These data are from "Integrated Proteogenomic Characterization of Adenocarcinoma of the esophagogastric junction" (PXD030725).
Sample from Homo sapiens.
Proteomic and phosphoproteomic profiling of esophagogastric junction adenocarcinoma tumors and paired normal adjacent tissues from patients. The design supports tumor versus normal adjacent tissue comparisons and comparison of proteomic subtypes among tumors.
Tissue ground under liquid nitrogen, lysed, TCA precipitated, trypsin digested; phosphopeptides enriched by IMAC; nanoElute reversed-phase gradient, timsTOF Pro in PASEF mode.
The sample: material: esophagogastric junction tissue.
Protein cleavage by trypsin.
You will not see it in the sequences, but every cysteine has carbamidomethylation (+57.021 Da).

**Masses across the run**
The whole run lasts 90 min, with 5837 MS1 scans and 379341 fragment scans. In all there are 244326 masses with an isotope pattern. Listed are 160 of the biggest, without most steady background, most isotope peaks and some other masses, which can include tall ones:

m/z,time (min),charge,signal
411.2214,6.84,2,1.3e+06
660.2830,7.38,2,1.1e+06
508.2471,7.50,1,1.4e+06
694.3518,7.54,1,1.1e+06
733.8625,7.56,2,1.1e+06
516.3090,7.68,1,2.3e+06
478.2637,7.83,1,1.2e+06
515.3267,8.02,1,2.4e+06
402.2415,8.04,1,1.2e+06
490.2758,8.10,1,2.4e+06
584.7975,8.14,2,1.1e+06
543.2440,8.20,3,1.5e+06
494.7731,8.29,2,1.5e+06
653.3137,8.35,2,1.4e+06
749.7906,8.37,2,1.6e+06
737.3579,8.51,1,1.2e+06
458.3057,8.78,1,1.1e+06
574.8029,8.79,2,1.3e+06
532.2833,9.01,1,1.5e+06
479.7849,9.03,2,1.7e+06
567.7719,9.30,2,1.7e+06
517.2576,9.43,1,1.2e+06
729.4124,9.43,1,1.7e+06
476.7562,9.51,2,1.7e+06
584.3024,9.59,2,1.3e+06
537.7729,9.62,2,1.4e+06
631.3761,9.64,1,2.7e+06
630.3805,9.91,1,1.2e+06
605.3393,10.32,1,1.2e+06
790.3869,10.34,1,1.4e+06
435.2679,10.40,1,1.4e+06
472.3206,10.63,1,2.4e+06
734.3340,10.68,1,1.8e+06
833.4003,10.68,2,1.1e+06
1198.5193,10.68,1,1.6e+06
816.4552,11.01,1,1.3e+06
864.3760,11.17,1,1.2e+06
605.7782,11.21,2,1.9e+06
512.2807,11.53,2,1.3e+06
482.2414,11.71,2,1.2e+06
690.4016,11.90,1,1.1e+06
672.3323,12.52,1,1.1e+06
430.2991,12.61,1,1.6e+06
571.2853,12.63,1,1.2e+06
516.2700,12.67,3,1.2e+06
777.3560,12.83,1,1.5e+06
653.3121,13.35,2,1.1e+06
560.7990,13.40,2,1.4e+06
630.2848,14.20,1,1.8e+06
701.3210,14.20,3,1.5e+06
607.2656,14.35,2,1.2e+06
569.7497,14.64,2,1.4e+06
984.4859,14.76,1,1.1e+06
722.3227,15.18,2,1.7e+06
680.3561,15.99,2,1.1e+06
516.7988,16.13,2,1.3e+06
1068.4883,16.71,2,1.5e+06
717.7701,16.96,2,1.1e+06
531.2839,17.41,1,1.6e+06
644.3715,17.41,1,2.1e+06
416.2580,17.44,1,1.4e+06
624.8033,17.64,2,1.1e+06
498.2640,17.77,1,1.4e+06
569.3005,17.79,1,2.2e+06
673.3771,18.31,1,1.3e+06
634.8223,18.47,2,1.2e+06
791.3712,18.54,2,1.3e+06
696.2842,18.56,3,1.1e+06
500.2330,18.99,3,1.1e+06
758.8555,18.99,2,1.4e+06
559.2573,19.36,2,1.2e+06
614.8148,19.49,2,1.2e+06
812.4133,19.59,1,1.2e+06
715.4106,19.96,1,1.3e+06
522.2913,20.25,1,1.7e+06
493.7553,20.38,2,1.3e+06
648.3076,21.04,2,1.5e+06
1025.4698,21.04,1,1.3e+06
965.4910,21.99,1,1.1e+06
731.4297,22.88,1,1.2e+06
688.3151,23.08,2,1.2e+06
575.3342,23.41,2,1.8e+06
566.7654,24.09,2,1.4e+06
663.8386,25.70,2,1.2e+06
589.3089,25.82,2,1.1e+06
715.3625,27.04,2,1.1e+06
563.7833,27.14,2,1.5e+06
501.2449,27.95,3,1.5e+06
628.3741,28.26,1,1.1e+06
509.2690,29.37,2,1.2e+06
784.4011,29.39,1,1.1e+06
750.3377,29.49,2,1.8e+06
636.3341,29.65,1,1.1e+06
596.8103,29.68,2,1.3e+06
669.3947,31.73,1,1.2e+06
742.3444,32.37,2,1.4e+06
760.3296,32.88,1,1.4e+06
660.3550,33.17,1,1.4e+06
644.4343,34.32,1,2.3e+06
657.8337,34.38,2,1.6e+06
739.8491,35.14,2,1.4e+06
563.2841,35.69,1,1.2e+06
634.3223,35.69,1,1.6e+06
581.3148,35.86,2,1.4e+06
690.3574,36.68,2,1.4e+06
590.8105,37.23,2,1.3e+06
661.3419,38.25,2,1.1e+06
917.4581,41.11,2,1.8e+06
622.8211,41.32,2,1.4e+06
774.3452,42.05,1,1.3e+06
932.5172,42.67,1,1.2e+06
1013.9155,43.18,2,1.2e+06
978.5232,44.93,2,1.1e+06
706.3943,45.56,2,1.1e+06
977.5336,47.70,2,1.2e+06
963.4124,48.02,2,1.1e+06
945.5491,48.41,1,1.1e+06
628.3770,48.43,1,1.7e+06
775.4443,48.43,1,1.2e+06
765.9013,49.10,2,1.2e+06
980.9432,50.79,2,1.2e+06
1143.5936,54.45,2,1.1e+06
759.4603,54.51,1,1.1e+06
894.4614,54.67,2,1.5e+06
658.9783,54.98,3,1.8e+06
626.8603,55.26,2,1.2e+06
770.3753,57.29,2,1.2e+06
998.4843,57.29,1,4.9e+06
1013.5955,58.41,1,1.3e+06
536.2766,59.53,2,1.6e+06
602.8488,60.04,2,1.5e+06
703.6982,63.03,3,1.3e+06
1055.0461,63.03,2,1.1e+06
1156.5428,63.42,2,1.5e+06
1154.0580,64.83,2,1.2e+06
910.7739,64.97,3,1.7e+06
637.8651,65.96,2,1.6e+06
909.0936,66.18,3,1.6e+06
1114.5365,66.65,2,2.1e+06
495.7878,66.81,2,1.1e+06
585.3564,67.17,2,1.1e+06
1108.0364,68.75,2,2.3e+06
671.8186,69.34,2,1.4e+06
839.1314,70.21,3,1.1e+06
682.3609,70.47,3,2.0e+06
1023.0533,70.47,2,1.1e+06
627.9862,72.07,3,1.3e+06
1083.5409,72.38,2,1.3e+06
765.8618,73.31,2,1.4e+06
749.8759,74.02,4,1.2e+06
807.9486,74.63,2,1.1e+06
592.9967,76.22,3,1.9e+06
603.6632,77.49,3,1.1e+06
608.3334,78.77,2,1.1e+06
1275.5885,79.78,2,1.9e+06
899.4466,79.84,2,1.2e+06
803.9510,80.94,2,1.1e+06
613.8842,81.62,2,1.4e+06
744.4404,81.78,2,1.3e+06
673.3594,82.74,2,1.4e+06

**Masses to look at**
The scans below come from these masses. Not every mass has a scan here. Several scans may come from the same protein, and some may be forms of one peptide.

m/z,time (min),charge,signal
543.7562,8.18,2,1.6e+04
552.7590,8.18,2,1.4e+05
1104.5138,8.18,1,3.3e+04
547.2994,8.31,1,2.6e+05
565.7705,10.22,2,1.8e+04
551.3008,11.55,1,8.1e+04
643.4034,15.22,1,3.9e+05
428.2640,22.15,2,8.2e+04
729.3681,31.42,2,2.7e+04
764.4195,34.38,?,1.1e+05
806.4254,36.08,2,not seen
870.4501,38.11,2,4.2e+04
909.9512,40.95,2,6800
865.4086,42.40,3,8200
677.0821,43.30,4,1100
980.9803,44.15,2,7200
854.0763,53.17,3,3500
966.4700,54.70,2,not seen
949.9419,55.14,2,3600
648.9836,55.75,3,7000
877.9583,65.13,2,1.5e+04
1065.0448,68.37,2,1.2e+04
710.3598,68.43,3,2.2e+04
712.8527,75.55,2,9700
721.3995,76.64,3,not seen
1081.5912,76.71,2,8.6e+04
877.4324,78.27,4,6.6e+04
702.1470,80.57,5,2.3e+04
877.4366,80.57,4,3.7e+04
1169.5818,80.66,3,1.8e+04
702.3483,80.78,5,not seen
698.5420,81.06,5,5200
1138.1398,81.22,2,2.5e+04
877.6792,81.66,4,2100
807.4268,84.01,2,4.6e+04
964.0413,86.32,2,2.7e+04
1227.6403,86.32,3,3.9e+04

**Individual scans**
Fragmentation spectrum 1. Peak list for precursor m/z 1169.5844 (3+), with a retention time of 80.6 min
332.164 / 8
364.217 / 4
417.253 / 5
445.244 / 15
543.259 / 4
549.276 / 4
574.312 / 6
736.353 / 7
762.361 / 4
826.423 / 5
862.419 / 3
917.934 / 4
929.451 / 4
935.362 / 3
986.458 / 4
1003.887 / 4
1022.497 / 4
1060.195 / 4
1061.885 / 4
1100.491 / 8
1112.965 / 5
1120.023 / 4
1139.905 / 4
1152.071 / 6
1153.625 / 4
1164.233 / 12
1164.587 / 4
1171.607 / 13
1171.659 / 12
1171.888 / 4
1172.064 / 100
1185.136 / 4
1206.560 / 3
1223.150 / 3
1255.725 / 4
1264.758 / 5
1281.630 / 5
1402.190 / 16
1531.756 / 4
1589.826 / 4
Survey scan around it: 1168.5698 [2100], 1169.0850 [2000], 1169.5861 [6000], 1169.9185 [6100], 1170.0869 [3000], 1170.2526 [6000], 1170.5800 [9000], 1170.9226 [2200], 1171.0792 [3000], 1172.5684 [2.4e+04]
Match: M(+15.99)ALIQMGSVEEAVQALIDLHNHDLGENHHLR, probability 0.60; alternatively something else, probability 0.40
Explained peaks: 332.164: b3+ | 417.253: a4+ | 445.244: b4+ | 862.419: y7+ | 929.451: b9-H2O+ | 1402.190: y25++ | 1531.756: y27++

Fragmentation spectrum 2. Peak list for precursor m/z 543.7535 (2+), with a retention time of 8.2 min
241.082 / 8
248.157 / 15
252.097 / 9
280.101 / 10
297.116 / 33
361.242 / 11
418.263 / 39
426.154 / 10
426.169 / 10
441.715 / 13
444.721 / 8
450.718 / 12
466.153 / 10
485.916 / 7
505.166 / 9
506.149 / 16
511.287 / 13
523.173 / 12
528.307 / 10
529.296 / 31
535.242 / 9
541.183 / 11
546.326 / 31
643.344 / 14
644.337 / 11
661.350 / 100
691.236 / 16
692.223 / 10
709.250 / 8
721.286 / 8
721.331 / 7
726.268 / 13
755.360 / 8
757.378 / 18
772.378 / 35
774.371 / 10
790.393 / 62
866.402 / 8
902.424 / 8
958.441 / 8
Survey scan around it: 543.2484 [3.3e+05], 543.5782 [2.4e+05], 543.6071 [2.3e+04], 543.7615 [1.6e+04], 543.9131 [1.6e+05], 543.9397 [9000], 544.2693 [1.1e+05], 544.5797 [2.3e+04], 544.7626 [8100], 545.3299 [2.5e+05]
Match: (-18.01)-EGQEDQGLTK, probability 0.75; alternatively something else, probability 0.25
Explained peaks: 248.157: y2+ | 297.116: b3+ | 361.242: y3+ | 418.263: y4+ | 426.169: b4+ | 450.718: y8-H2O++ | 523.173: b5-H2O+ | 528.307: y5-H2O+ | 529.296: y5-NH3+ | 535.242: precursor-NH3++ | 541.183: b5+ | 546.326: y5+ | 643.344: y6-H2O+ | 644.337: y6-NH3+ | 661.350: y6+ | 709.250: b7-NH3+ | 726.268: b7+ | 772.378: y7-H2O+ | 790.393: y7+ | 958.441: y9-NH3+

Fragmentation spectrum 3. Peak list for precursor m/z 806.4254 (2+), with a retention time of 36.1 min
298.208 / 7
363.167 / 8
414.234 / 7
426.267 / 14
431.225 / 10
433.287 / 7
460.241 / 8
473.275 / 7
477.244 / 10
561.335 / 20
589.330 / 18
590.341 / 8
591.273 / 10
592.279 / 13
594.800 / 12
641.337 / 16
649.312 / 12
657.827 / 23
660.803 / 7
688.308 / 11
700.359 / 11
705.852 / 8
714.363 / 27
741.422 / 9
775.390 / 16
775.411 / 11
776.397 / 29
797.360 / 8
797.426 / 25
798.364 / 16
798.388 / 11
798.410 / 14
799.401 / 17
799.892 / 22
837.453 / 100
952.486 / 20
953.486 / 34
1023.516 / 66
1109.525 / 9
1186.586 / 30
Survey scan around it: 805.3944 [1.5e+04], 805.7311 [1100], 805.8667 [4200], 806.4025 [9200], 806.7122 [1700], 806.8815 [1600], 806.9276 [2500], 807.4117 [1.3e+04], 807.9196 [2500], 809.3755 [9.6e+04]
Match: ALLQYADPVSAQHAK, probability 0.99
Explained peaks: 298.208: b3+ | 363.167: internal QYA | 426.267: b4+ | 561.335: a5+ | 589.330: b5+ | 641.337: y6+ | 649.312: y12-NH3++ | 657.827: y12++ | 705.852: y13-NH3++ | 714.363: y13++ | 775.390: b7+ | 797.426: precursor-H2O++ | 837.453: y8+ | 952.486: y9+ | 953.486: b9-H2O+ | 1023.516: y10+ | 1186.586: y11+

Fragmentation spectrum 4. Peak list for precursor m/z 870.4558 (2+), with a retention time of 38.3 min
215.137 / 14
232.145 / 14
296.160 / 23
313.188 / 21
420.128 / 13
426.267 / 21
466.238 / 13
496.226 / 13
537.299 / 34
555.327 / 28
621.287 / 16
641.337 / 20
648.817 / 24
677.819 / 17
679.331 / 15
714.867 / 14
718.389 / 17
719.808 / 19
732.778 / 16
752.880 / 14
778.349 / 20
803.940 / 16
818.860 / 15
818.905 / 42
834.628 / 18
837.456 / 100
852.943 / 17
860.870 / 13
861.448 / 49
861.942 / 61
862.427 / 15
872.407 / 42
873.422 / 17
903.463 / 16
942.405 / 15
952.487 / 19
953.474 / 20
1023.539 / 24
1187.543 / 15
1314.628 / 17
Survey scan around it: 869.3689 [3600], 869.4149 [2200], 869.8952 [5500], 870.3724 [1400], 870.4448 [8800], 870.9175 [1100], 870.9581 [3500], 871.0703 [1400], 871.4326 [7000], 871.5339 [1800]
Against scan 3, this peptide measures about 128.06 Da heavier. The peaks in common include that scan's y6+, y8+, y9+ and y10+. Moved by the same mass: that scan's b3+ to 426.267 (b4+ here), b7+ to 903.463 (b8+ here), y11+ to 1314.628 (y12+ here).
Match: QALLQYADPVSAQHAK, probability 0.85; alternatively something else, probability 0.15
Explained peaks: 296.160: b3-NH3+ | 313.188: b3+ | 426.267: b4+ | 466.238: y4-NH3+ | 537.299: b5-NH3+ | 641.337: y6+ | 648.817: y12-H2O++ | 752.880: b14-H2O++ | 837.456: y8+ | 861.448: precursor-H2O++ | 861.942: precursor-NH3++ | 903.463: b8+ | 952.487: y9+ | 1023.539: y10+ | 1314.628: y12+

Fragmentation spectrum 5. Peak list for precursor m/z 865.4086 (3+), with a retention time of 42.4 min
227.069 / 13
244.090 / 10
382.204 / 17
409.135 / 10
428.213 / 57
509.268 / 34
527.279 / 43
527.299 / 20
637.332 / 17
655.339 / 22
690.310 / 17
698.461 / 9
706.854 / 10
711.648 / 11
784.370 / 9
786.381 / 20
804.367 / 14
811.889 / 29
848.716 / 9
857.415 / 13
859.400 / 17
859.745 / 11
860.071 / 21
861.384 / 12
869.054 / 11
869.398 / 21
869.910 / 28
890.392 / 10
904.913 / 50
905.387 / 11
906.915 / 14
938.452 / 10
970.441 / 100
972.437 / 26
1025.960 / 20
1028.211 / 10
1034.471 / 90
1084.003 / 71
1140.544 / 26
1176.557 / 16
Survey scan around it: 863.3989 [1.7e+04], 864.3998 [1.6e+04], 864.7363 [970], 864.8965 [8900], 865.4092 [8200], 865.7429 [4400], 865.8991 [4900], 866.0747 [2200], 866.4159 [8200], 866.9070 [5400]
Match: ENALVQMADGNQAQLAM(+15.99)SHLN(+0.98)GHK, probability 0.50; alternatively ENALVQMADGN(+0.98)QAQLAM(+15.99)SHLNGHK, probability 0.20; alternatively ENALVQMADGNQ(+0.98)AQLAM(+15.99)SHLNGHK, probability 0.05; alternatively something else, probability 0.25
Explained peaks (top candidate): 227.069: b2-NH3+ | 244.090: b2+ | 428.213: b4+ | 509.268: b5-H2O+ | 527.279: b5+ | 637.332: b6-H2O+ | 655.339: b6+ | 786.381: b7+ | 811.889: y15++ | 857.415: b8+ | 859.400: precursor-H2O+++ | 869.398: y16++ | 904.913: y17++ | 970.441: y18++ | 972.437: b9+ | 1025.960: y19-NH3++ | 1034.471: y19++ | 1084.003: y20++ | 1140.544: y21++

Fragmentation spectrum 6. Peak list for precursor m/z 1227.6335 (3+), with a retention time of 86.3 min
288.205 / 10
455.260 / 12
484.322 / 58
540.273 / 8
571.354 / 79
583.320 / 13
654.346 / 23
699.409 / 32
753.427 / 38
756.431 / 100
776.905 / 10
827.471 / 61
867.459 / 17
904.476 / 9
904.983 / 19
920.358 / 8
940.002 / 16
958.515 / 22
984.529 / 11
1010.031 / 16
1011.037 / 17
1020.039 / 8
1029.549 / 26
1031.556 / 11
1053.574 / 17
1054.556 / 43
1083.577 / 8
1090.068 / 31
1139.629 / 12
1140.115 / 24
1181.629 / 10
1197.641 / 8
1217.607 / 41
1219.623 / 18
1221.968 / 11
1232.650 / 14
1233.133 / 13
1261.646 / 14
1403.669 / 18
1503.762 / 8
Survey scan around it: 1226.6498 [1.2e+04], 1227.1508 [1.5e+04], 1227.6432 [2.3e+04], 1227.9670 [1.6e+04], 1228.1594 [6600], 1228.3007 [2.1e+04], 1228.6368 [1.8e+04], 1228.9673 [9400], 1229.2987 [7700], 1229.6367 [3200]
Match: AQAALQAVNSVQSGNLALAASAAAVDAGMAMAGQSPVLR, probability 0.90
Explained peaks: 288.205: y2+ | 455.260: b5+ | 484.322: y4+ | 571.354: y5+ | 583.320: b6+ | 654.346: b7+ | 699.409: y6+ | 753.427: b8+ | 756.431: y7+ | 827.471: y8+ | 867.459: b9+ | 958.515: y9+ | 1029.549: y10+ | 1053.574: b11+ | 1181.629: b12+ | 1217.607: y12+ | 1221.968: precursor-NH3+++ | 1403.669: y14+

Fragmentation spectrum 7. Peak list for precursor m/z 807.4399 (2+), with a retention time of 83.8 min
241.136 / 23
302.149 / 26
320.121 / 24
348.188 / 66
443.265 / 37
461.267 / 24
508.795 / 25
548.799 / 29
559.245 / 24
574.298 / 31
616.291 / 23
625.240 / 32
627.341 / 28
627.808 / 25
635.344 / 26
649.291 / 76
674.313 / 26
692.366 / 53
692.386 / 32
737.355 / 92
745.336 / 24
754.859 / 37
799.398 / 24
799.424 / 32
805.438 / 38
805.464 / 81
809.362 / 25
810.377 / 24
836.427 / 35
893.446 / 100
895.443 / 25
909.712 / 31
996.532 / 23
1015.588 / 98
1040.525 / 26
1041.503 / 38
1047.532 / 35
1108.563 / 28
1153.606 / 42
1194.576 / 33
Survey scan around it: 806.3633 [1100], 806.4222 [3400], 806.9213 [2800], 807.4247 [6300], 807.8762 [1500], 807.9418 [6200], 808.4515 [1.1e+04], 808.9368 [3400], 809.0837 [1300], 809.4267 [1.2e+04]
Match: SLFILFGVYGDVQR, probability 0.99
Explained peaks: 348.188: b3+ | 443.265: b4-H2O+ | 461.267: b4+ | 574.298: y5+ | 737.355: y6+ | 836.427: y7+ | 893.446: y8+ | 1040.525: y9+ | 1153.606: y10+

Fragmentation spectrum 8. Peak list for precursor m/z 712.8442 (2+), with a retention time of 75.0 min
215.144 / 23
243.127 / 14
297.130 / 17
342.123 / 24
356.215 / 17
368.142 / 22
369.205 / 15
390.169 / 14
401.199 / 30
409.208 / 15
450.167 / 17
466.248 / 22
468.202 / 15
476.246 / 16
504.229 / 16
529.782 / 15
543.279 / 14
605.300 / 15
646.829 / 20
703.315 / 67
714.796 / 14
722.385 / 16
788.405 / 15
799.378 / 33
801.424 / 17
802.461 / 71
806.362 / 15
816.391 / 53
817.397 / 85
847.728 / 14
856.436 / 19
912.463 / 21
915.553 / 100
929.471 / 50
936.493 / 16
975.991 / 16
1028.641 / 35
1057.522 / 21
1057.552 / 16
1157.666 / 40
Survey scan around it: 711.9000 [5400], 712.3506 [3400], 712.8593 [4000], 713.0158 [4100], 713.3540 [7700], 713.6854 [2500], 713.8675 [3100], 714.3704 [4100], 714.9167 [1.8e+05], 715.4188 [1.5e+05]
Match: NNQFQALLQYAD, probability 0.55; alternatively something else, probability 0.45
Explained peaks: 368.142: y3+ | 504.229: b4+ | 703.315: b6+ | 722.385: y6+ | 788.405: a7+ | 799.378: b7-NH3+ | 816.391: b7+ | 912.463: b8-NH3+ | 929.471: b8+ | 1057.552: b9+

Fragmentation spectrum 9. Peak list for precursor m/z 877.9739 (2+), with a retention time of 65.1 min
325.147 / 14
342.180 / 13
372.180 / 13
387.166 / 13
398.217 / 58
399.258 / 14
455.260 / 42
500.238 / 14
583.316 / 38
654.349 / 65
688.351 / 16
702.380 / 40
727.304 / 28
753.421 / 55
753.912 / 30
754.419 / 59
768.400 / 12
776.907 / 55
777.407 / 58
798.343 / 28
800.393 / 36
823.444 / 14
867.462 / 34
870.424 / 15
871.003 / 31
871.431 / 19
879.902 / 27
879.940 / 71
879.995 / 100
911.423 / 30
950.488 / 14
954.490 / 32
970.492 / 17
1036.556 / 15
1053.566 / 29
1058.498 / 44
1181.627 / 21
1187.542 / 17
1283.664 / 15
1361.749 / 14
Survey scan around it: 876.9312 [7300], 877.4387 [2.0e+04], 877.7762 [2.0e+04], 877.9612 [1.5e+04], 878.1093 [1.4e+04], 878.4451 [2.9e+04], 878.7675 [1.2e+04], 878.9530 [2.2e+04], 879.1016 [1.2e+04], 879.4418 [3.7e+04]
Compared with scan 6, the neutral mass is about 1925.95 Da lighter. The peaks in common include scan 6's b5+, b6+, b7+, b8+, b9+, b11+ and b12+.
Match: AQAALQAVNSVQSGNLAL, probability 0.99
Explained peaks: 325.147: b4-NH3+ | 342.180: b4+ | 455.260: b5+ | 583.316: b6+ | 654.349: b7+ | 702.380: y7+ | 753.421: b8+ | 867.462: b9+ | 954.490: b10+ | 1036.556: b11-NH3+ | 1053.566: b11+ | 1181.627: b12+ | 1283.664: y13-NH3+

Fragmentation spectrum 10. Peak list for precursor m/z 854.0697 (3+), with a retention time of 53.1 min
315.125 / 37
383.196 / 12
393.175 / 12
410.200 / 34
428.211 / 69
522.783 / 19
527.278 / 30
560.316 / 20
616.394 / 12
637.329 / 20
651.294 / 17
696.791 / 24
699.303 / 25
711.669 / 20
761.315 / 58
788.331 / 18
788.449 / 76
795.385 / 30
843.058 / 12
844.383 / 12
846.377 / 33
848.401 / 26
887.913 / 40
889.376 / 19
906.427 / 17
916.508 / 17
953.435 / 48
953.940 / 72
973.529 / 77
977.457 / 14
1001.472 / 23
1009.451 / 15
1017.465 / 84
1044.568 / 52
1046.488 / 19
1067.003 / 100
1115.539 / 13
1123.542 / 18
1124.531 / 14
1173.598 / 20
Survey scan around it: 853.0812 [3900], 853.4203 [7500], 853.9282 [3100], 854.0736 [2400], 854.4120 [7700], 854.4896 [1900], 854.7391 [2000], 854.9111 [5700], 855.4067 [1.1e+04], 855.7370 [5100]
Match: ENALVQMADGNQAQLAMSHLN(-17.03)GHK, probability 0.30; alternatively something else, probability 0.70
Explained peaks: 315.125: b3+ | 410.200: b4-H2O+ | 428.211: b4+ | 527.278: b5+ | 637.329: b6-H2O+ | 848.401: precursor-NH3+++ | 887.913: y17++ | 906.427: y8+ | 953.435: y18++ | 953.940: y18++ isotope | 977.457: y9+ | 1017.465: y19++ | 1067.003: y20++ | 1123.542: y21++

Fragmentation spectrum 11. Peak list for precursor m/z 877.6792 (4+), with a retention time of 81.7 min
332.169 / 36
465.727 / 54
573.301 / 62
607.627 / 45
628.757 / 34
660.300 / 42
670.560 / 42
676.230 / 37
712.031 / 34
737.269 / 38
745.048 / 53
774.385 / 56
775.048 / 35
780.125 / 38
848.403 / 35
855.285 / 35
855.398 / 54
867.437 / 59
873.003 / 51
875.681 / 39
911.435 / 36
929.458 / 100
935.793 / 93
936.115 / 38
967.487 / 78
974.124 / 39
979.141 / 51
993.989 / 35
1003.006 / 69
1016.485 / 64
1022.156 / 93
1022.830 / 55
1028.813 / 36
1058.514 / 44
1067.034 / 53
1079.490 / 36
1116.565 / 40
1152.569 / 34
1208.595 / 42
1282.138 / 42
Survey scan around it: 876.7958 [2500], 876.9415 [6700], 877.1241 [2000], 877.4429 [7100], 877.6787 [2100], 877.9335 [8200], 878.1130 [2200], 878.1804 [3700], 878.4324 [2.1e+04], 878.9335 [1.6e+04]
Match: M(+15.99)ALIQMGSVEEAVQALIDLHN(+0.98)HDLGENHHLR, probability 0.40; alternatively M(+15.99)ALIQMGSVEEAVQALIDLHNHDLGEN(+0.98)HHLR, probability 0.35; alternatively something else, probability 0.25
Explained peaks (top candidate): 332.169: b3+ | 573.301: b5+ | 607.627: y15+++ | 848.403: b8+ | 929.458: b9-H2O+ | 967.487: y16++ | 979.141: y26+++ | 993.989: y17-H2O++ | 1003.006: y17++ | 1058.514: b10-H2O+ | 1067.034: y18++ | 1116.565: y19++

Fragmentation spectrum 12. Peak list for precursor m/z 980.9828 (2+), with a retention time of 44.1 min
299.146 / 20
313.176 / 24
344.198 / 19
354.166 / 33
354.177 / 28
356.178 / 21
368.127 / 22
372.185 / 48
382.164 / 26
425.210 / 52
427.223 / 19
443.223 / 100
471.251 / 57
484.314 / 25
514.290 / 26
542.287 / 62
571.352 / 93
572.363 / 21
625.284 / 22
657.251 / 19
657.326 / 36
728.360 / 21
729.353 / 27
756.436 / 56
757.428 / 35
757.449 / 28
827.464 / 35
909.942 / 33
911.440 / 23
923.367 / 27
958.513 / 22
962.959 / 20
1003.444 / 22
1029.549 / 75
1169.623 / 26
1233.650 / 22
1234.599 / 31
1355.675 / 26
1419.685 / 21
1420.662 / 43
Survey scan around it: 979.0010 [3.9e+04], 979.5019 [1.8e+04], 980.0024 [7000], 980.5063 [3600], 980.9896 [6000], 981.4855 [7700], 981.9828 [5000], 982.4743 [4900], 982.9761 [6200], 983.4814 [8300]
Relative to scan 6, the neutral mass is about 1719.93 Da lighter. Recurring here: scan 6's y5+, y7+, y8+, y9+ and y10+.
Match: AASAAAVDAGM(+15.99)AMAGQSPVLR, probability 0.99
Explained peaks: 354.177: b5-H2O+ | 372.185: b5+ | 425.210: b6-H2O+ | 443.223: b6+ | 542.287: b7+ | 571.352: y5+ | 657.326: b8+ | 728.360: b9+ | 756.436: y7+ | 827.464: y8+ | 909.942: y19++ | 958.513: y9+ | 1003.444: b12+ | 1029.549: y10+ | 1355.675: y14-CH4SO+ | 1419.685: y14+

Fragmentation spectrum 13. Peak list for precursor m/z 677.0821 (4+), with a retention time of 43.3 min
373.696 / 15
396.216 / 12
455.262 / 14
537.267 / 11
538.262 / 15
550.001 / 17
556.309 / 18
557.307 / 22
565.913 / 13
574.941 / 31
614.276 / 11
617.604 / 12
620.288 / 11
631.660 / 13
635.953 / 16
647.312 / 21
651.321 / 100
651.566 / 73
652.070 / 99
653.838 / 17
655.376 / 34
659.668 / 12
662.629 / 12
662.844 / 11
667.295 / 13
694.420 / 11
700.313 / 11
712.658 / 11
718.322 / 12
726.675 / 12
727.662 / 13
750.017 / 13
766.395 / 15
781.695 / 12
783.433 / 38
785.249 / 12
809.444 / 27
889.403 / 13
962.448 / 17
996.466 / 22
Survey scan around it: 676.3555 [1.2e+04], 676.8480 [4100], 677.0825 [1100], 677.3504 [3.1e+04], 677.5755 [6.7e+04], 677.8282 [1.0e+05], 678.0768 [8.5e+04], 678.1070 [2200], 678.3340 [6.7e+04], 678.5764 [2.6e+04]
Match: KENALVQMADGNQAQLAMSHLNGHK, probability 0.60; alternatively something else, probability 0.40
Explained peaks: 556.309: b5+ | 653.838: y12++ | 655.376: b6+ | 766.395: b7-NH3+ | 783.433: b7+

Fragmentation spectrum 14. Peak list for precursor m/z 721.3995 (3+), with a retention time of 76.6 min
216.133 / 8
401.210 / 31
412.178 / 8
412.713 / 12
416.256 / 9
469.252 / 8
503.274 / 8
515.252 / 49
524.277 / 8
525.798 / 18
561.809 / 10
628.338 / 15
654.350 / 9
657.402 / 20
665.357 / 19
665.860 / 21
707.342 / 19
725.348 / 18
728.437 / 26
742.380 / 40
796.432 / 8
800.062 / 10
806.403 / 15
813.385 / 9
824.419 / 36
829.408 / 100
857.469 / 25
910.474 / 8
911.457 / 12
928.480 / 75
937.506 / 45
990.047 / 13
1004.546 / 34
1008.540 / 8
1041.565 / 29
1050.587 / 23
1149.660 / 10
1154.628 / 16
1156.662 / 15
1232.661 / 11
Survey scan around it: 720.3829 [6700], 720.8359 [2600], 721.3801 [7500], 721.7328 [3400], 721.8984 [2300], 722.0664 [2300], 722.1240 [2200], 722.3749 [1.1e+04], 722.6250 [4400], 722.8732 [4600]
Match: AIPGLAGAGNSVLLVSNLNPER, probability 0.90
Explained peaks: 401.210: y3+ | 515.252: y4+ | 628.338: y5+ | 725.348: y6-NH3+ | 742.380: y6+ | 829.408: y7+ | 910.474: y8-H2O+ | 911.457: y8-NH3+ | 928.480: y8+ | 1008.540: b12+ | 1041.565: y9+ | 1154.628: y10+

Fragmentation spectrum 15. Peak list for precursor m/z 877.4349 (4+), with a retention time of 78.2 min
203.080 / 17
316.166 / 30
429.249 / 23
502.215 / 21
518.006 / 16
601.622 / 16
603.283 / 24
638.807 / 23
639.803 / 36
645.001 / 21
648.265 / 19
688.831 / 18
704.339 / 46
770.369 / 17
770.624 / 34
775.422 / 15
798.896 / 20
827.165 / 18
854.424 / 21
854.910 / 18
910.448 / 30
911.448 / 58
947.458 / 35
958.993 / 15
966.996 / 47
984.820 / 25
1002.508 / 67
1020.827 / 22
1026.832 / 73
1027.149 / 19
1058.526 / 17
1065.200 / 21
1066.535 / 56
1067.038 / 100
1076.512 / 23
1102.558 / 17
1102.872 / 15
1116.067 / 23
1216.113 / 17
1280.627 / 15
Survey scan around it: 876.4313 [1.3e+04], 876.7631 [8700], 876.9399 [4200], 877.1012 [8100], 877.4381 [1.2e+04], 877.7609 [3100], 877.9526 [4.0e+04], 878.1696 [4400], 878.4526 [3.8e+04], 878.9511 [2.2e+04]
Match: MALIQM(+15.99)GSVEEAVQALIDLHNHDLGENHHLR, probability 0.90
Explained peaks: 316.166: b3+ | 429.249: b4+ | 645.001: y16+++ | 704.339: b6+ | 910.448: y15++ | 947.458: b9+ | 966.996: y16++ | 1002.508: y17++ | 1026.832: y27+++ | 1066.535: y18++ | 1067.038: y18++ isotope | 1076.512: b10+ | 1116.067: y19++ | 1216.113: y21++ | 1280.627: y22++

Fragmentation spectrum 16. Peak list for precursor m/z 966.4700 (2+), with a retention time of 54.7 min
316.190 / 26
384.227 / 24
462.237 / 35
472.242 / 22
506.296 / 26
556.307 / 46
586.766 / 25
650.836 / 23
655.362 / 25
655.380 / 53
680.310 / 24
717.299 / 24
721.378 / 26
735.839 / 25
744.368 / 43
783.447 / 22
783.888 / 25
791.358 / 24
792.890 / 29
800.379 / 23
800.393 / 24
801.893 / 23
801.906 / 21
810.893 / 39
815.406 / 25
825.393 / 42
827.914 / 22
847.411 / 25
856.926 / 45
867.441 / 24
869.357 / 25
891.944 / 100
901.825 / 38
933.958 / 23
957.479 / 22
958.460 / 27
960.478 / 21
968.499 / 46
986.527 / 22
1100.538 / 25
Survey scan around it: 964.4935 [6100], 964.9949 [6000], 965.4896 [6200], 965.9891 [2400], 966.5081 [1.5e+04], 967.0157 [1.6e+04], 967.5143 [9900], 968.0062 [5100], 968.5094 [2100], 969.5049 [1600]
Match: KENALVQMADGNQAQLAM, probability 0.90
Explained peaks: 462.237: y4+ | 556.307: b5+ | 655.380: b6+ | 847.411: b16-H2O++ | 891.944: b17++ | 1100.538: b10+

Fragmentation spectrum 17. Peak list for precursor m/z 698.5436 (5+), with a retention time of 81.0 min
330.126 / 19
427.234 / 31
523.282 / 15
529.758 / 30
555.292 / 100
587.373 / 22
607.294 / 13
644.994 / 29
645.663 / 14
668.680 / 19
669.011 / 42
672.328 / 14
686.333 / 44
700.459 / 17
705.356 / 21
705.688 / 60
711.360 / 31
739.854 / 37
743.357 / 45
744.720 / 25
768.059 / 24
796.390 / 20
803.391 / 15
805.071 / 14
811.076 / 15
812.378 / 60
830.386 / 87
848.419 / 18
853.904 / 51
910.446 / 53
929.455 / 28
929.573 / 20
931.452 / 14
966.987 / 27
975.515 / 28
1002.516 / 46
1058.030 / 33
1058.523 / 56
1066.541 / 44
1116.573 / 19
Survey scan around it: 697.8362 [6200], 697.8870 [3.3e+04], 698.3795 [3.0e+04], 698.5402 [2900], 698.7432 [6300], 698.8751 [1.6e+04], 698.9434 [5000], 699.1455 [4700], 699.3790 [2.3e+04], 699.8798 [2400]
Match: no reliable match

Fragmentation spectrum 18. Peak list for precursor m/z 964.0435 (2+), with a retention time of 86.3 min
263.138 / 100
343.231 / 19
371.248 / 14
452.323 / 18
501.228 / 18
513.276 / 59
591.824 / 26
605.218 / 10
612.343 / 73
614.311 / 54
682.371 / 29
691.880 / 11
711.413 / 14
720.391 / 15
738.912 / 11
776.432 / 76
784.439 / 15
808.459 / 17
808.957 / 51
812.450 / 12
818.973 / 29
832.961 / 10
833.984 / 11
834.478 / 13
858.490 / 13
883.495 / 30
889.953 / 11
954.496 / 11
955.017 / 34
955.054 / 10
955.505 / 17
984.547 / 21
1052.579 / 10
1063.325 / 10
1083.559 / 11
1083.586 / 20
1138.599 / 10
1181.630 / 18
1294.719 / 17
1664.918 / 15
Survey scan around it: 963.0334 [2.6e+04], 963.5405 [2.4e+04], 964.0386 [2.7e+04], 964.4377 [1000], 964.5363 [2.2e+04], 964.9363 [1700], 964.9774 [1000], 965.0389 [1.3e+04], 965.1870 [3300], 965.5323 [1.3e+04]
Match: KLPIDVTEGEVISLGLPF, probability 0.70; alternatively something else, probability 0.30
Explained peaks: 263.138: y2+ | 452.323: b4+ | 682.371: b13-H2O++ | 738.912: b14-H2O++ | 776.432: b15++ | 832.961: b16++ | 955.054: precursor-H2O++ | 1181.630: b11+ | 1294.719: b12+ | 1664.918: b16+

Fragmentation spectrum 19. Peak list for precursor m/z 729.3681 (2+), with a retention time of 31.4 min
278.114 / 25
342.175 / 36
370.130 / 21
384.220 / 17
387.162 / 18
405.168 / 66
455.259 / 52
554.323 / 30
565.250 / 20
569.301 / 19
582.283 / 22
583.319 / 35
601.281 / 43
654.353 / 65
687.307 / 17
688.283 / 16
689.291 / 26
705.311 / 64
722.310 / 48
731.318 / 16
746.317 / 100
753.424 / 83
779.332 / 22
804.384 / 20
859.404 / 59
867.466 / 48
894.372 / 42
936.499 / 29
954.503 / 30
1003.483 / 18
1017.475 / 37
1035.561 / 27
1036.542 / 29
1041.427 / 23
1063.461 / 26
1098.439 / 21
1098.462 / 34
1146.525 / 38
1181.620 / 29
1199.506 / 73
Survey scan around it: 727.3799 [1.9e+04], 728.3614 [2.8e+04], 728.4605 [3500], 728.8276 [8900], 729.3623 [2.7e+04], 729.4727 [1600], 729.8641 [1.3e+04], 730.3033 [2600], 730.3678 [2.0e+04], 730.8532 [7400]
Compared with scan 9, this peptide measures about 297.21 Da lighter. Recurring here: scan 9's b4+, b5+, b6+, b7+, b8+, b9+, b10+ and b12+. Moved by the same mass: that scan's y7+ to 405.168 (y4+ here).
Match: AQAALQAVNSVQSGN, probability 0.99
Explained peaks: 342.175: b4+ | 384.220: internal QAAL | 387.162: y4-H2O+ | 405.168: y4+ | 455.259: b5+ | 583.319: b6+ | 654.353: b7+ | 687.307: y7-H2O+ | 688.283: y7-NH3+ | 705.311: y7+ | 753.424: b8+ | 804.384: y8+ | 867.466: b9+ | 936.499: b10-H2O+ | 954.503: b10+ | 1003.483: y10+ | 1035.561: b11-H2O+ | 1036.542: b11-NH3+ | 1181.620: b12+

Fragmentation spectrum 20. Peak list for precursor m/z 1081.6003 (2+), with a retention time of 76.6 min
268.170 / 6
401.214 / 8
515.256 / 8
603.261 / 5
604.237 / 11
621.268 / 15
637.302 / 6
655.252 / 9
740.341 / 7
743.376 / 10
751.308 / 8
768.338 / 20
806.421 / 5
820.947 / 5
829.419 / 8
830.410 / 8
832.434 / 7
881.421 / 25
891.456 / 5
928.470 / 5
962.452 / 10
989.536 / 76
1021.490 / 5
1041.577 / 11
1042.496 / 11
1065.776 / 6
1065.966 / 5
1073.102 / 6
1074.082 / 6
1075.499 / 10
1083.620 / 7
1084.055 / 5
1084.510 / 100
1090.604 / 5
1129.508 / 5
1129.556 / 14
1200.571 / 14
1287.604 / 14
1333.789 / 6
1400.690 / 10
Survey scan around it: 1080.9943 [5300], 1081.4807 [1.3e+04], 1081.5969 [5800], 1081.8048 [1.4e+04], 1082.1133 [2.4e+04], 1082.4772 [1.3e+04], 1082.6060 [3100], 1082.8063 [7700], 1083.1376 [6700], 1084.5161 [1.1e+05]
The same neutral mass as scan 14, in a different charge state and at about the same time. Recurring here: scan 14's y3+, y4+, y7+, y8+ and y9+.
Match: AIPGLAGAGNSVLLVSNLNPER, probability 0.85; alternatively something else, probability 0.15
Explained peaks: 401.214: y3+ | 515.256: y4+ | 829.419: y7+ | 891.456: b11-H2O+ | 928.470: y8+ | 989.536: y20++ | 1041.577: y9+ | 1073.102: precursor-NH3++ | 1333.789: b15+

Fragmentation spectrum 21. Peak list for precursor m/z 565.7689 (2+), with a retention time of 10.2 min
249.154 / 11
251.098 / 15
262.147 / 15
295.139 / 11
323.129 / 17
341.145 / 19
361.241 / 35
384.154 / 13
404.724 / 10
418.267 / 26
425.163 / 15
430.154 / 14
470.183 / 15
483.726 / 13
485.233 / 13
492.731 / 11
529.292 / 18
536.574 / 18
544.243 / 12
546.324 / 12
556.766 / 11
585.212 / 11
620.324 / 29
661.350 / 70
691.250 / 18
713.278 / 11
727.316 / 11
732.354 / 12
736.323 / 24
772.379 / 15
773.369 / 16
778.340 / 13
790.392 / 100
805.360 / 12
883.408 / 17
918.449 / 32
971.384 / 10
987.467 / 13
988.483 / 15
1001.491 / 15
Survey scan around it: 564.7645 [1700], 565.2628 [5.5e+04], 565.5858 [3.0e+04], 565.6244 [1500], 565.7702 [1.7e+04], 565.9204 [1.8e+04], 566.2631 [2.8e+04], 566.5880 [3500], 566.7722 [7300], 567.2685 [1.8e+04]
Match: (+26.02)-EGQEDQGLTK, probability 0.85; alternatively something else, probability 0.15
Explained peaks: 341.145: b3+ | 361.241: y3+ | 418.267: y4+ | 430.154: internal GQED | 470.183: b4+ | 529.292: y5-NH3+ | 546.324: y5+ | 556.766: precursor-H2O++ | 585.212: b5+ | 661.350: y6+ | 713.278: b6+ | 772.379: y7-H2O+ | 773.369: y7-NH3+ | 790.392: y7+ | 918.449: y8+

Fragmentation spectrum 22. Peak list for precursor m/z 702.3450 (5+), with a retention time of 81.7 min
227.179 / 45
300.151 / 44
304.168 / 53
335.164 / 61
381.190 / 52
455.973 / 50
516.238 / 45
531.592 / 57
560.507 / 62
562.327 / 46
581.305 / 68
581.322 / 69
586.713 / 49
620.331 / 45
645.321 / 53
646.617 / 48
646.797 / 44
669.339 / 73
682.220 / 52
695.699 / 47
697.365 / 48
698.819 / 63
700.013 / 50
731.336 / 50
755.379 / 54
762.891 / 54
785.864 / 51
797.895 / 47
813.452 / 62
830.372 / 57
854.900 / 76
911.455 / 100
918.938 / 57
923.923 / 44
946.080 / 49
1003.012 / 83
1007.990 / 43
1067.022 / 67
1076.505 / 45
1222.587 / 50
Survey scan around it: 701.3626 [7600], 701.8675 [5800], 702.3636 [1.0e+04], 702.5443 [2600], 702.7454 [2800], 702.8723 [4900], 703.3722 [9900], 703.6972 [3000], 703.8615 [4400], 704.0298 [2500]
Match: no peptide assigned

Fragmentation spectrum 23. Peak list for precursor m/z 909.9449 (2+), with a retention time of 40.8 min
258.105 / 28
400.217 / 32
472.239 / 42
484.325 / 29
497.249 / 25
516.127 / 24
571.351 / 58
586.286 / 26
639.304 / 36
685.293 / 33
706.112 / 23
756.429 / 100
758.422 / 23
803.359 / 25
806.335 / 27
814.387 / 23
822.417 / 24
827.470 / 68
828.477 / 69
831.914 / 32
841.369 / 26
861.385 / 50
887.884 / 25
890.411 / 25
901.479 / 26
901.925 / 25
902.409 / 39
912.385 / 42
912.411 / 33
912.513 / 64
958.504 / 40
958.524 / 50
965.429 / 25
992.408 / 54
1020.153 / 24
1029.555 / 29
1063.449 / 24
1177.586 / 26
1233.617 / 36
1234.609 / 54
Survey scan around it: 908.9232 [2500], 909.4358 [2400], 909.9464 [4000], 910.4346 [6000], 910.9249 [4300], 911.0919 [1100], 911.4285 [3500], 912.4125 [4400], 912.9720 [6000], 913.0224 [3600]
Compared with scan 12, this peptide measures about 142.08 Da lighter. The peaks in common include scan 12's y5+, y7+, y8+, y9+ and y10+. Shifted by that mass: that scan's b7+ to 400.217 (b5+ here), b9+ to 586.286 (b7+ here), b12+ to 861.385 (b10+ here).
Match: SAAAVDAGM(+15.99)AMAGQSPVLR, probability 0.90
Explained peaks: 400.217: b5+ | 484.325: y4+ | 571.351: y5+ | 586.286: b7+ | 756.429: y7+ | 827.470: y8+ | 828.477: y8+ isotope | 861.385: b10+ | 958.504: y9+ | 992.408: b11+ | 1029.555: y10+ | 1063.449: b12+ | 1233.617: y12+

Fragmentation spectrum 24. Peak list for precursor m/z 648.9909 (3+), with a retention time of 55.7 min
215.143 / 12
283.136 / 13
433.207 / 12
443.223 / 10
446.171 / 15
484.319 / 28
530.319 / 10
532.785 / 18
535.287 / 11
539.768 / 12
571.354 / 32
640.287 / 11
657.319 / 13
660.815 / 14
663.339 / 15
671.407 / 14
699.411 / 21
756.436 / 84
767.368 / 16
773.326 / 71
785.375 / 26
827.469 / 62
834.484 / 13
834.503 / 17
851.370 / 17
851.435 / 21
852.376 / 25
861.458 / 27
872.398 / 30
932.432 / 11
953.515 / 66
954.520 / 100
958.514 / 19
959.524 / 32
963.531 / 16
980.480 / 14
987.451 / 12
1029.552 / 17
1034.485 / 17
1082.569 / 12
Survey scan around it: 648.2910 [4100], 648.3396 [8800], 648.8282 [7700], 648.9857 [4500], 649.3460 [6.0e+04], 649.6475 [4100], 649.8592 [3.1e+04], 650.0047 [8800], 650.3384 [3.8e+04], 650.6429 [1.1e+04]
Against scan 12, the neutral mass is about 16.00 Da lighter. Recurring here: that scan's b6+, b8+, y5+, y7+, y8+, y9+ and y10+. Moved by the same mass: that scan's b12+ to 987.451.
Match: AASAAAVDAGMAMAGQSPVLR, probability 0.99
Explained peaks: 283.136: b4-H2O+ | 443.223: b6+ | 484.319: y4+ | 571.354: y5+ | 657.319: b8+ | 699.411: y6+ | 756.436: y7+ | 767.368: b10-H2O+ | 785.375: b10+ | 827.469: y8+ | 958.514: y9+ | 987.451: b12+ | 1029.552: y10+

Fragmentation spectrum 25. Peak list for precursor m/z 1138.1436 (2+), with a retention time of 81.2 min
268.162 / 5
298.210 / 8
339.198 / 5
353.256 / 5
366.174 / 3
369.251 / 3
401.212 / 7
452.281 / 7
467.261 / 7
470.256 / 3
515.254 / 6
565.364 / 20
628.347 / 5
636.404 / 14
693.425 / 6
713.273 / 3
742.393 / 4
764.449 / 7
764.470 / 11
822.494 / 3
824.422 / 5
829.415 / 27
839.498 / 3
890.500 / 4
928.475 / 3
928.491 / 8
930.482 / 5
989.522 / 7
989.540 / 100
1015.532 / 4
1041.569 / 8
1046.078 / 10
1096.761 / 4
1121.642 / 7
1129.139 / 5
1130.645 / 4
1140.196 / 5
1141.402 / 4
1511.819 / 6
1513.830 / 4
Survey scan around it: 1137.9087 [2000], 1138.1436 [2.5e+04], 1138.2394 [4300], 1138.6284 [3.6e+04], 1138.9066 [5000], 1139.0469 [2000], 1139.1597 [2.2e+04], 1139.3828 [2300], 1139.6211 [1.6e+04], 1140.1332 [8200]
Compared with scan 20, the neutral mass is about 113.09 Da heavier. Recurring here: scan 20's y3+, y4+, y7+, y8+, y9+ and y20++.
Match: IAIPGLAGAGNSVLLVSNLNPER, probability 0.99
Explained peaks: 298.210: b3+ | 401.212: y3+ | 452.281: b5+ | 467.261: internal PGLAGA | 515.254: y4+ | 565.364: b6+ | 628.347: y5+ | 636.404: b7+ | 693.425: b8+ | 742.393: y6+ | 764.470: b9+ | 829.415: y7+ | 928.491: y8+ | 989.540: y20++ | 1041.569: y9+ | 1046.078: y21++ | 1121.642: b13+ | 1129.139: precursor-H2O++ | 1511.819: y14+

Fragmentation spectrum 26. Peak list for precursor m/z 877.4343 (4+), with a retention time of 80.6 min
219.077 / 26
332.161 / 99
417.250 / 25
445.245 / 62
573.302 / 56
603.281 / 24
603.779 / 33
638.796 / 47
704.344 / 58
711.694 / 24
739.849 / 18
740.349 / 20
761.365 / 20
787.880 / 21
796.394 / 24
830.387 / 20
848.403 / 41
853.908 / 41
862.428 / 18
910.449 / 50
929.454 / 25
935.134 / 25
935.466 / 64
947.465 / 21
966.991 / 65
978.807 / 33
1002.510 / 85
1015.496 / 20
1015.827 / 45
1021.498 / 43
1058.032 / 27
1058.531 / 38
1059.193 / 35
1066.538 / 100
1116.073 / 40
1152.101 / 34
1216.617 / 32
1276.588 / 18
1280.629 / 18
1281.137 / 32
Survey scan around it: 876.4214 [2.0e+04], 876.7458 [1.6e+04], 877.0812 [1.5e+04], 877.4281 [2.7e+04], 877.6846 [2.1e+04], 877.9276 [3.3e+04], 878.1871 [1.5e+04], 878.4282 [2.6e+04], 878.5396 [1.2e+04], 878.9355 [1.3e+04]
Same precursor as scan 15, but 2 min later. A modification may sit on another residue here, which would move the fragments between the two sites. The peaks in common include that scan's b6+, b9+, y15++, y16++, y17++, y18++, y19++ and y22++.
Match: M(+15.99)ALIQMGSVEEAVQALIDLHNHDLGENHHLR, probability 0.99
Explained peaks: 219.077: b2+ | 332.161: b3+ | 417.250: a4+ | 445.245: b4+ | 573.302: b5+ | 704.344: b6+ | 739.849: y12++ | 740.349: y12++ isotope | 761.365: b7+ | 787.880: y13-NH3++ | 796.394: y13++ | 830.387: b8-H2O+ | 848.403: b8+ | 853.908: y14++ | 862.428: y7+ | 910.449: y15++ | 929.454: b9-H2O+ | 935.134: y25+++ | 935.466: y25+++ isotope | 947.465: b9+ | 966.991: y16++ | 978.807: y26+++ | 1002.510: y17++ | 1021.498: y27+++ | 1058.032: y18-NH3++ | 1058.531: y18-NH3++ isotope | 1059.193: y28+++ | 1066.538: y18++ | 1116.073: y19++ | 1276.588: b12+ | 1280.629: y22++ | 1281.137: y22++ isotope

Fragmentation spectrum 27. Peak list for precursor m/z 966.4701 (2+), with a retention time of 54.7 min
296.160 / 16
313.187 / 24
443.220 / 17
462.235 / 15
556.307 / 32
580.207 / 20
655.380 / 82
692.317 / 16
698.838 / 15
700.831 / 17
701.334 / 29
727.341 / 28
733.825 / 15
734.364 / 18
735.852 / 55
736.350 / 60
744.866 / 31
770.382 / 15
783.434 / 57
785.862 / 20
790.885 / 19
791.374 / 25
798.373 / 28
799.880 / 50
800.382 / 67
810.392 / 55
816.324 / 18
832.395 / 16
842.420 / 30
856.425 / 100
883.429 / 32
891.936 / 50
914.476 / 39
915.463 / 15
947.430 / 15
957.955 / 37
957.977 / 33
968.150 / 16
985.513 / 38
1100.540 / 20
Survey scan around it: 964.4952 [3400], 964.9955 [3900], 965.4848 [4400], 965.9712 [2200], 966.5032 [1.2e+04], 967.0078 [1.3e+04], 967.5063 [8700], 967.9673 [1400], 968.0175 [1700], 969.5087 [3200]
The same precursor as scan 16 and at about the same time. Recurring here: scan 16's b5+, b6+, b10+, b17++ and y4+.
Match: KENALVQMADGNQAQLAM, probability 0.99
Explained peaks: 313.187: internal AQL | 443.220: b4+ | 462.235: y4+ | 556.307: b5+ | 655.380: b6+ | 727.341: b14-NH3++ | 735.852: b14++ | 736.350: b14++ isotope | 783.434: b7+ | 790.885: b15-H2O++ | 791.374: b15-NH3++ | 799.880: b15++ | 800.382: b15++ isotope | 832.395: y8+ | 856.425: b16++ | 883.429: b17-NH3++ | 891.936: b17++ | 914.476: b8+ | 947.430: y9+ | 957.955: precursor-NH3++ | 985.513: b9+ | 1100.540: b10+

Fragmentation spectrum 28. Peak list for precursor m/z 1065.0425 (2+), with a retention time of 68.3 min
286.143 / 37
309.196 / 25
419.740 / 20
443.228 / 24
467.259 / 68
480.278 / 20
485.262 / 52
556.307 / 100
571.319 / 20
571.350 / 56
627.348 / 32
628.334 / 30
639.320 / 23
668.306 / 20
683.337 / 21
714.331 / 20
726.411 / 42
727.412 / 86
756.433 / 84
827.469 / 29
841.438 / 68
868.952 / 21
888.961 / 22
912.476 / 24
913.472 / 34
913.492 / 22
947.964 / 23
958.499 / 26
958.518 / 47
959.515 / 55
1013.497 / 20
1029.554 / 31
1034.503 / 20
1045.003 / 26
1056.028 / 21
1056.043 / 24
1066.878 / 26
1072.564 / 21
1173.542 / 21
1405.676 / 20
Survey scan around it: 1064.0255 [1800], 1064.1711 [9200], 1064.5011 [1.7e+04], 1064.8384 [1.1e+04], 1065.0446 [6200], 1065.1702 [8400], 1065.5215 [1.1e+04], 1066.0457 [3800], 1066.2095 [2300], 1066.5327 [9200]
Relative to scan 24, this peptide measures about 184.12 Da heavier. Recurring here: scan 24's y5+, y7+, y8+, y9+ and y10+. Shifted by that mass: scan 24's b6+ to 627.348 (b8+ here), b8+ to 841.438 (b10+ here).
Match: ALAASAAAVDAGMAMAGQSPVLR, probability 0.90
Explained peaks: 467.259: b6-H2O+ | 556.307: b7+ | 571.350: y5+ | 627.348: b8+ | 726.411: b9+ | 756.433: y7+ | 827.469: y8+ | 841.438: b10+ | 912.476: b11+ | 958.518: y9+ | 959.515: y9+ isotope | 1029.554: y10+ | 1056.043: precursor-H2O++

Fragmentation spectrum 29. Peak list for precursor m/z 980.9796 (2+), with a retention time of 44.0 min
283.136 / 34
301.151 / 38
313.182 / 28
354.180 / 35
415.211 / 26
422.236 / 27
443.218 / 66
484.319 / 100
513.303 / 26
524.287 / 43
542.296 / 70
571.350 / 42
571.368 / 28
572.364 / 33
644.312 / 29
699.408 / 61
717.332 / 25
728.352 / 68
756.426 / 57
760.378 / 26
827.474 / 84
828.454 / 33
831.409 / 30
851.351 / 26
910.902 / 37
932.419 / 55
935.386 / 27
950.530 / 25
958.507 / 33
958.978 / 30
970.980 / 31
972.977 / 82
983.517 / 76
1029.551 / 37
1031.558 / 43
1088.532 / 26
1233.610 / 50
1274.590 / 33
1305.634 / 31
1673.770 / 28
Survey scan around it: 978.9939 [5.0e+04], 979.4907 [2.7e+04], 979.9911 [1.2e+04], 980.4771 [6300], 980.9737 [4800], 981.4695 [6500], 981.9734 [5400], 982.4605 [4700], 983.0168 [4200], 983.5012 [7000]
Same precursor as scan 12 and at about the same time. Shared peaks include scan 12's b6+, b7+, b9+, y5+, y7+, y8+, y9+ and y10+.
Match: AASAAAVDAGM(+15.99)AMAGQSPVLR, probability 0.99
Explained peaks: 283.136: b4-H2O+ | 301.151: b4+ | 354.180: b5-H2O+ | 443.218: b6+ | 484.319: y4+ | 524.287: b7-H2O+ | 542.296: b7+ | 571.350: y5+ | 644.312: y13-NH3++ | 699.408: y6+ | 728.352: b9+ | 756.426: y7+ | 827.474: y8+ | 932.419: b11+ | 958.507: y9+ | 1029.551: y10+ | 1233.610: y12+ | 1673.770: b19+

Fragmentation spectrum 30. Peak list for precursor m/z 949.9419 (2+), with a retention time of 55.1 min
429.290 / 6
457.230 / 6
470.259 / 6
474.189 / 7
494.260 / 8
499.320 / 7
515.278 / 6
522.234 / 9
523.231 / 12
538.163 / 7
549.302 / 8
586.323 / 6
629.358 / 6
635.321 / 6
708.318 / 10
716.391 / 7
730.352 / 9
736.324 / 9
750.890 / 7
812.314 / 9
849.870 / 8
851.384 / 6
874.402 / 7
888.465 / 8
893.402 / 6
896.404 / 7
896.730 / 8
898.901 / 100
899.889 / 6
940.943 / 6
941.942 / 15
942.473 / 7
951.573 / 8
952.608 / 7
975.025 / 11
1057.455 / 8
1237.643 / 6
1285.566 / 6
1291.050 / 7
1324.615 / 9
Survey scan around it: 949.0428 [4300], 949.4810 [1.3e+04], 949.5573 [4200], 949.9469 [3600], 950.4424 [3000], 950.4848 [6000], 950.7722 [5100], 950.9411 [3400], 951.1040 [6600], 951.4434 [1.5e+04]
Match: LSLDGQN(+0.98)IYNACCTLR, probability 0.65; alternatively something else, probability 0.35
Explained peaks: 849.870: y14++ | 893.402: y15++ | 940.943: precursor-H2O++ | 1057.455: y8+ | 1285.566: y10+

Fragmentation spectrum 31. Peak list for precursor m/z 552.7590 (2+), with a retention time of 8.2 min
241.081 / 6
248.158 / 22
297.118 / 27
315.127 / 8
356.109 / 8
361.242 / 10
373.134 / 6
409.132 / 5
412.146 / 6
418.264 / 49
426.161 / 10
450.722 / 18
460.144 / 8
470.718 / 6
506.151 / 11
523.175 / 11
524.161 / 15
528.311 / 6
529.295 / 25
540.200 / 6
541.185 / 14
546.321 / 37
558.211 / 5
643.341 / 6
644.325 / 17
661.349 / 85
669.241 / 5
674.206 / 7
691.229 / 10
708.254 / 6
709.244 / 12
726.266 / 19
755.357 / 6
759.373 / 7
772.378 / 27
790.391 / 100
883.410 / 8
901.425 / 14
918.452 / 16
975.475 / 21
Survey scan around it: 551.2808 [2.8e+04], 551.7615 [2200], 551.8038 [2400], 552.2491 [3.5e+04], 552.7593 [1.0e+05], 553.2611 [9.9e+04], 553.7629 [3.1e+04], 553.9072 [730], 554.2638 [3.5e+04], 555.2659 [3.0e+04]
Relative to scan 21, the neutral mass is about 26.02 Da lighter. The peaks in common include scan 21's y3+, y4+, y5+, y6+, y7+ and y8+. Moved by the same mass: scan 21's b3+ to 315.127.
Match: EGQEDQGLTK, probability 0.99
Explained peaks: 248.158: y2+ | 297.118: b3-H2O+ | 315.127: b3+ | 361.242: y3+ | 373.134: internal QED | 418.264: y4+ | 426.161: b4-H2O+ | 450.722: y8-H2O++ | 528.311: y5-H2O+ | 529.295: y5-NH3+ | 541.185: b5-H2O+ | 546.321: y5+ | 643.341: y6-H2O+ | 644.325: y6-NH3+ | 661.349: y6+ | 669.241: b6-H2O+ | 726.266: b7-H2O+ | 772.378: y7-H2O+ | 790.391: y7+ | 901.425: y8-NH3+ | 918.452: y8+ | 975.475: y9+

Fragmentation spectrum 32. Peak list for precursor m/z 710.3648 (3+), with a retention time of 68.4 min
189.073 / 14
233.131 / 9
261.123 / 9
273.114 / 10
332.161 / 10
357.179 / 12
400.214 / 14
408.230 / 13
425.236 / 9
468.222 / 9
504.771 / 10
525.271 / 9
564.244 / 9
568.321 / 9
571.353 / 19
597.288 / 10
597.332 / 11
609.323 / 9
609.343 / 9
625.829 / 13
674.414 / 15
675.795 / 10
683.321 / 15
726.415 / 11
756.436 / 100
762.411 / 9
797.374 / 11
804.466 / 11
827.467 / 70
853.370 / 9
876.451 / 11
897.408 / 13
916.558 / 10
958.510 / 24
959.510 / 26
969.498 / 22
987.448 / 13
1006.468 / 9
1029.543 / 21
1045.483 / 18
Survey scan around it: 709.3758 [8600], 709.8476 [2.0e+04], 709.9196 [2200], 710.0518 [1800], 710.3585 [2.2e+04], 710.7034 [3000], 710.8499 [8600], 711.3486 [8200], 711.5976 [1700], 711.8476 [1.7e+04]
Same neutral mass as scan 28, in a different charge state and at about the same time. Shared peaks include that scan's b9+, y5+, y7+, y8+, y9+ and y10+.
Match: ALAASAAAVDAGMAMAGQSPVLR, probability 0.90
Explained peaks: 571.353: y5+ | 609.343: b8-H2O+ | 726.415: b9+ | 756.436: y7+ | 827.467: y8+ | 958.510: y9+ | 959.510: y9+ isotope | 969.498: b12+ | 1029.543: y10+

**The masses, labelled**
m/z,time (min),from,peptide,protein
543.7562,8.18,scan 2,(-18.01)-EGQEDQGLTK (uncertain),"PTBP1 (or a close relative), if the peptide is right"
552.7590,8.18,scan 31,EGQEDQGLTK,PTBP1 (or a close relative)
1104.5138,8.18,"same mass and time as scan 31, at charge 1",EGQEDQGLTK,PTBP1 (or a close relative)
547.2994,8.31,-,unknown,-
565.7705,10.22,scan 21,(+26.02)-EGQEDQGLTK,PTBP1 (or a close relative)
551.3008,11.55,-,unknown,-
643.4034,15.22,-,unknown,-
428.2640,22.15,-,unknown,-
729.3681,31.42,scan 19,AQAALQAVNSVQSGN,PTBP1
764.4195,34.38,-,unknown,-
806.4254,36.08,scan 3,ALLQYADPVSAQHAK,PTBP1
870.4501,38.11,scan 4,QALLQYADPVSAQHAK,PTBP1
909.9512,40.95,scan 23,SAAAVDAGM(+15.99)AMAGQSPVLR,PTBP1
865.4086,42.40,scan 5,ENALVQMADGNQAQLAM(+15.99)SHLN(+0.98)GHK (uncertain),"PTBP1, if the peptide is right"
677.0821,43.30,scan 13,KENALVQMADGNQAQLAMSHLNGHK (uncertain),"PTBP1, if the peptide is right"
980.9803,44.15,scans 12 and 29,AASAAAVDAGM(+15.99)AMAGQSPVLR,PTBP1
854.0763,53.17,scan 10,ENALVQMADGNQAQLAMSHLN(-17.03)GHK (only a guess),"PTBP1, if the peptide is right"
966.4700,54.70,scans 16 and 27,KENALVQMADGNQAQLAM,PTBP1
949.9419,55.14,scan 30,LSLDGQN(+0.98)IYNACCTLR (uncertain),"PTBP1, if the peptide is right"
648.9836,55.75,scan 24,AASAAAVDAGMAMAGQSPVLR,PTBP1
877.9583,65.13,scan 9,AQAALQAVNSVQSGNLAL,PTBP1
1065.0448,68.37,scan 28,ALAASAAAVDAGMAMAGQSPVLR,PTBP1
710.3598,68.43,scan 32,ALAASAAAVDAGMAMAGQSPVLR,PTBP1
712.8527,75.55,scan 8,NNQFQALLQYAD (uncertain),"PTBP1 (or a close relative), if the peptide is right"
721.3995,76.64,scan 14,AIPGLAGAGNSVLLVSNLNPER,PTBP1
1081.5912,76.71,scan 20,AIPGLAGAGNSVLLVSNLNPER,PTBP1
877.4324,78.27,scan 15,MALIQM(+15.99)GSVEEAVQALIDLHNHDLGENHHLR,PTBP1
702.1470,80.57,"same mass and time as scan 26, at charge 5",M(+15.99)ALIQMGSVEEAVQALIDLHNHDLGENHHLR,PTBP1
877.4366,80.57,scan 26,M(+15.99)ALIQMGSVEEAVQALIDLHNHDLGENHHLR,PTBP1
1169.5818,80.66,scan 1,M(+15.99)ALIQMGSVEEAVQALIDLHNHDLGENHHLR (uncertain),"PTBP1, if the peptide is right"
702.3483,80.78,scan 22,unknown,-
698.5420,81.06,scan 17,unknown,-
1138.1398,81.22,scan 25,IAIPGLAGAGNSVLLVSNLNPER,PTBP1
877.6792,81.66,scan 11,M(+15.99)ALIQMGSVEEAVQALIDLHN(+0.98)HDLGENHHLR (only a guess),"PTBP1, if the peptide is right"
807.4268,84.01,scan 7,SLFILFGVYGDVQR,PTBP1
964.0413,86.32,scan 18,KLPIDVTEGEVISLGLPF (uncertain),"PTBP1, if the peptide is right"
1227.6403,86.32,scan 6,AQAALQAVNSVQSGNLALAASAAAVDAGMAMAGQSPVLR,PTBP1

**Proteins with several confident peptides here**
- Scans 3, 4, 6, 7, 9, 12, 14, 15, 16, 19, 20, 21, 23, 24, 25, 26, 27, 28, 29, 31 and 32: 14 peptides of Polypyrimidine tract-binding protein 1 (PTBP1, P26599). These scans cover residues 147-185, 223-238, 352-374, 379-392, 400-417, 445-454 and 519-549 of its 557 residues. 1 of the peptides could also come from a close relative. Scans 1, 2, 5, 8, 10, 11, 13, 18 and 30 may belong here too.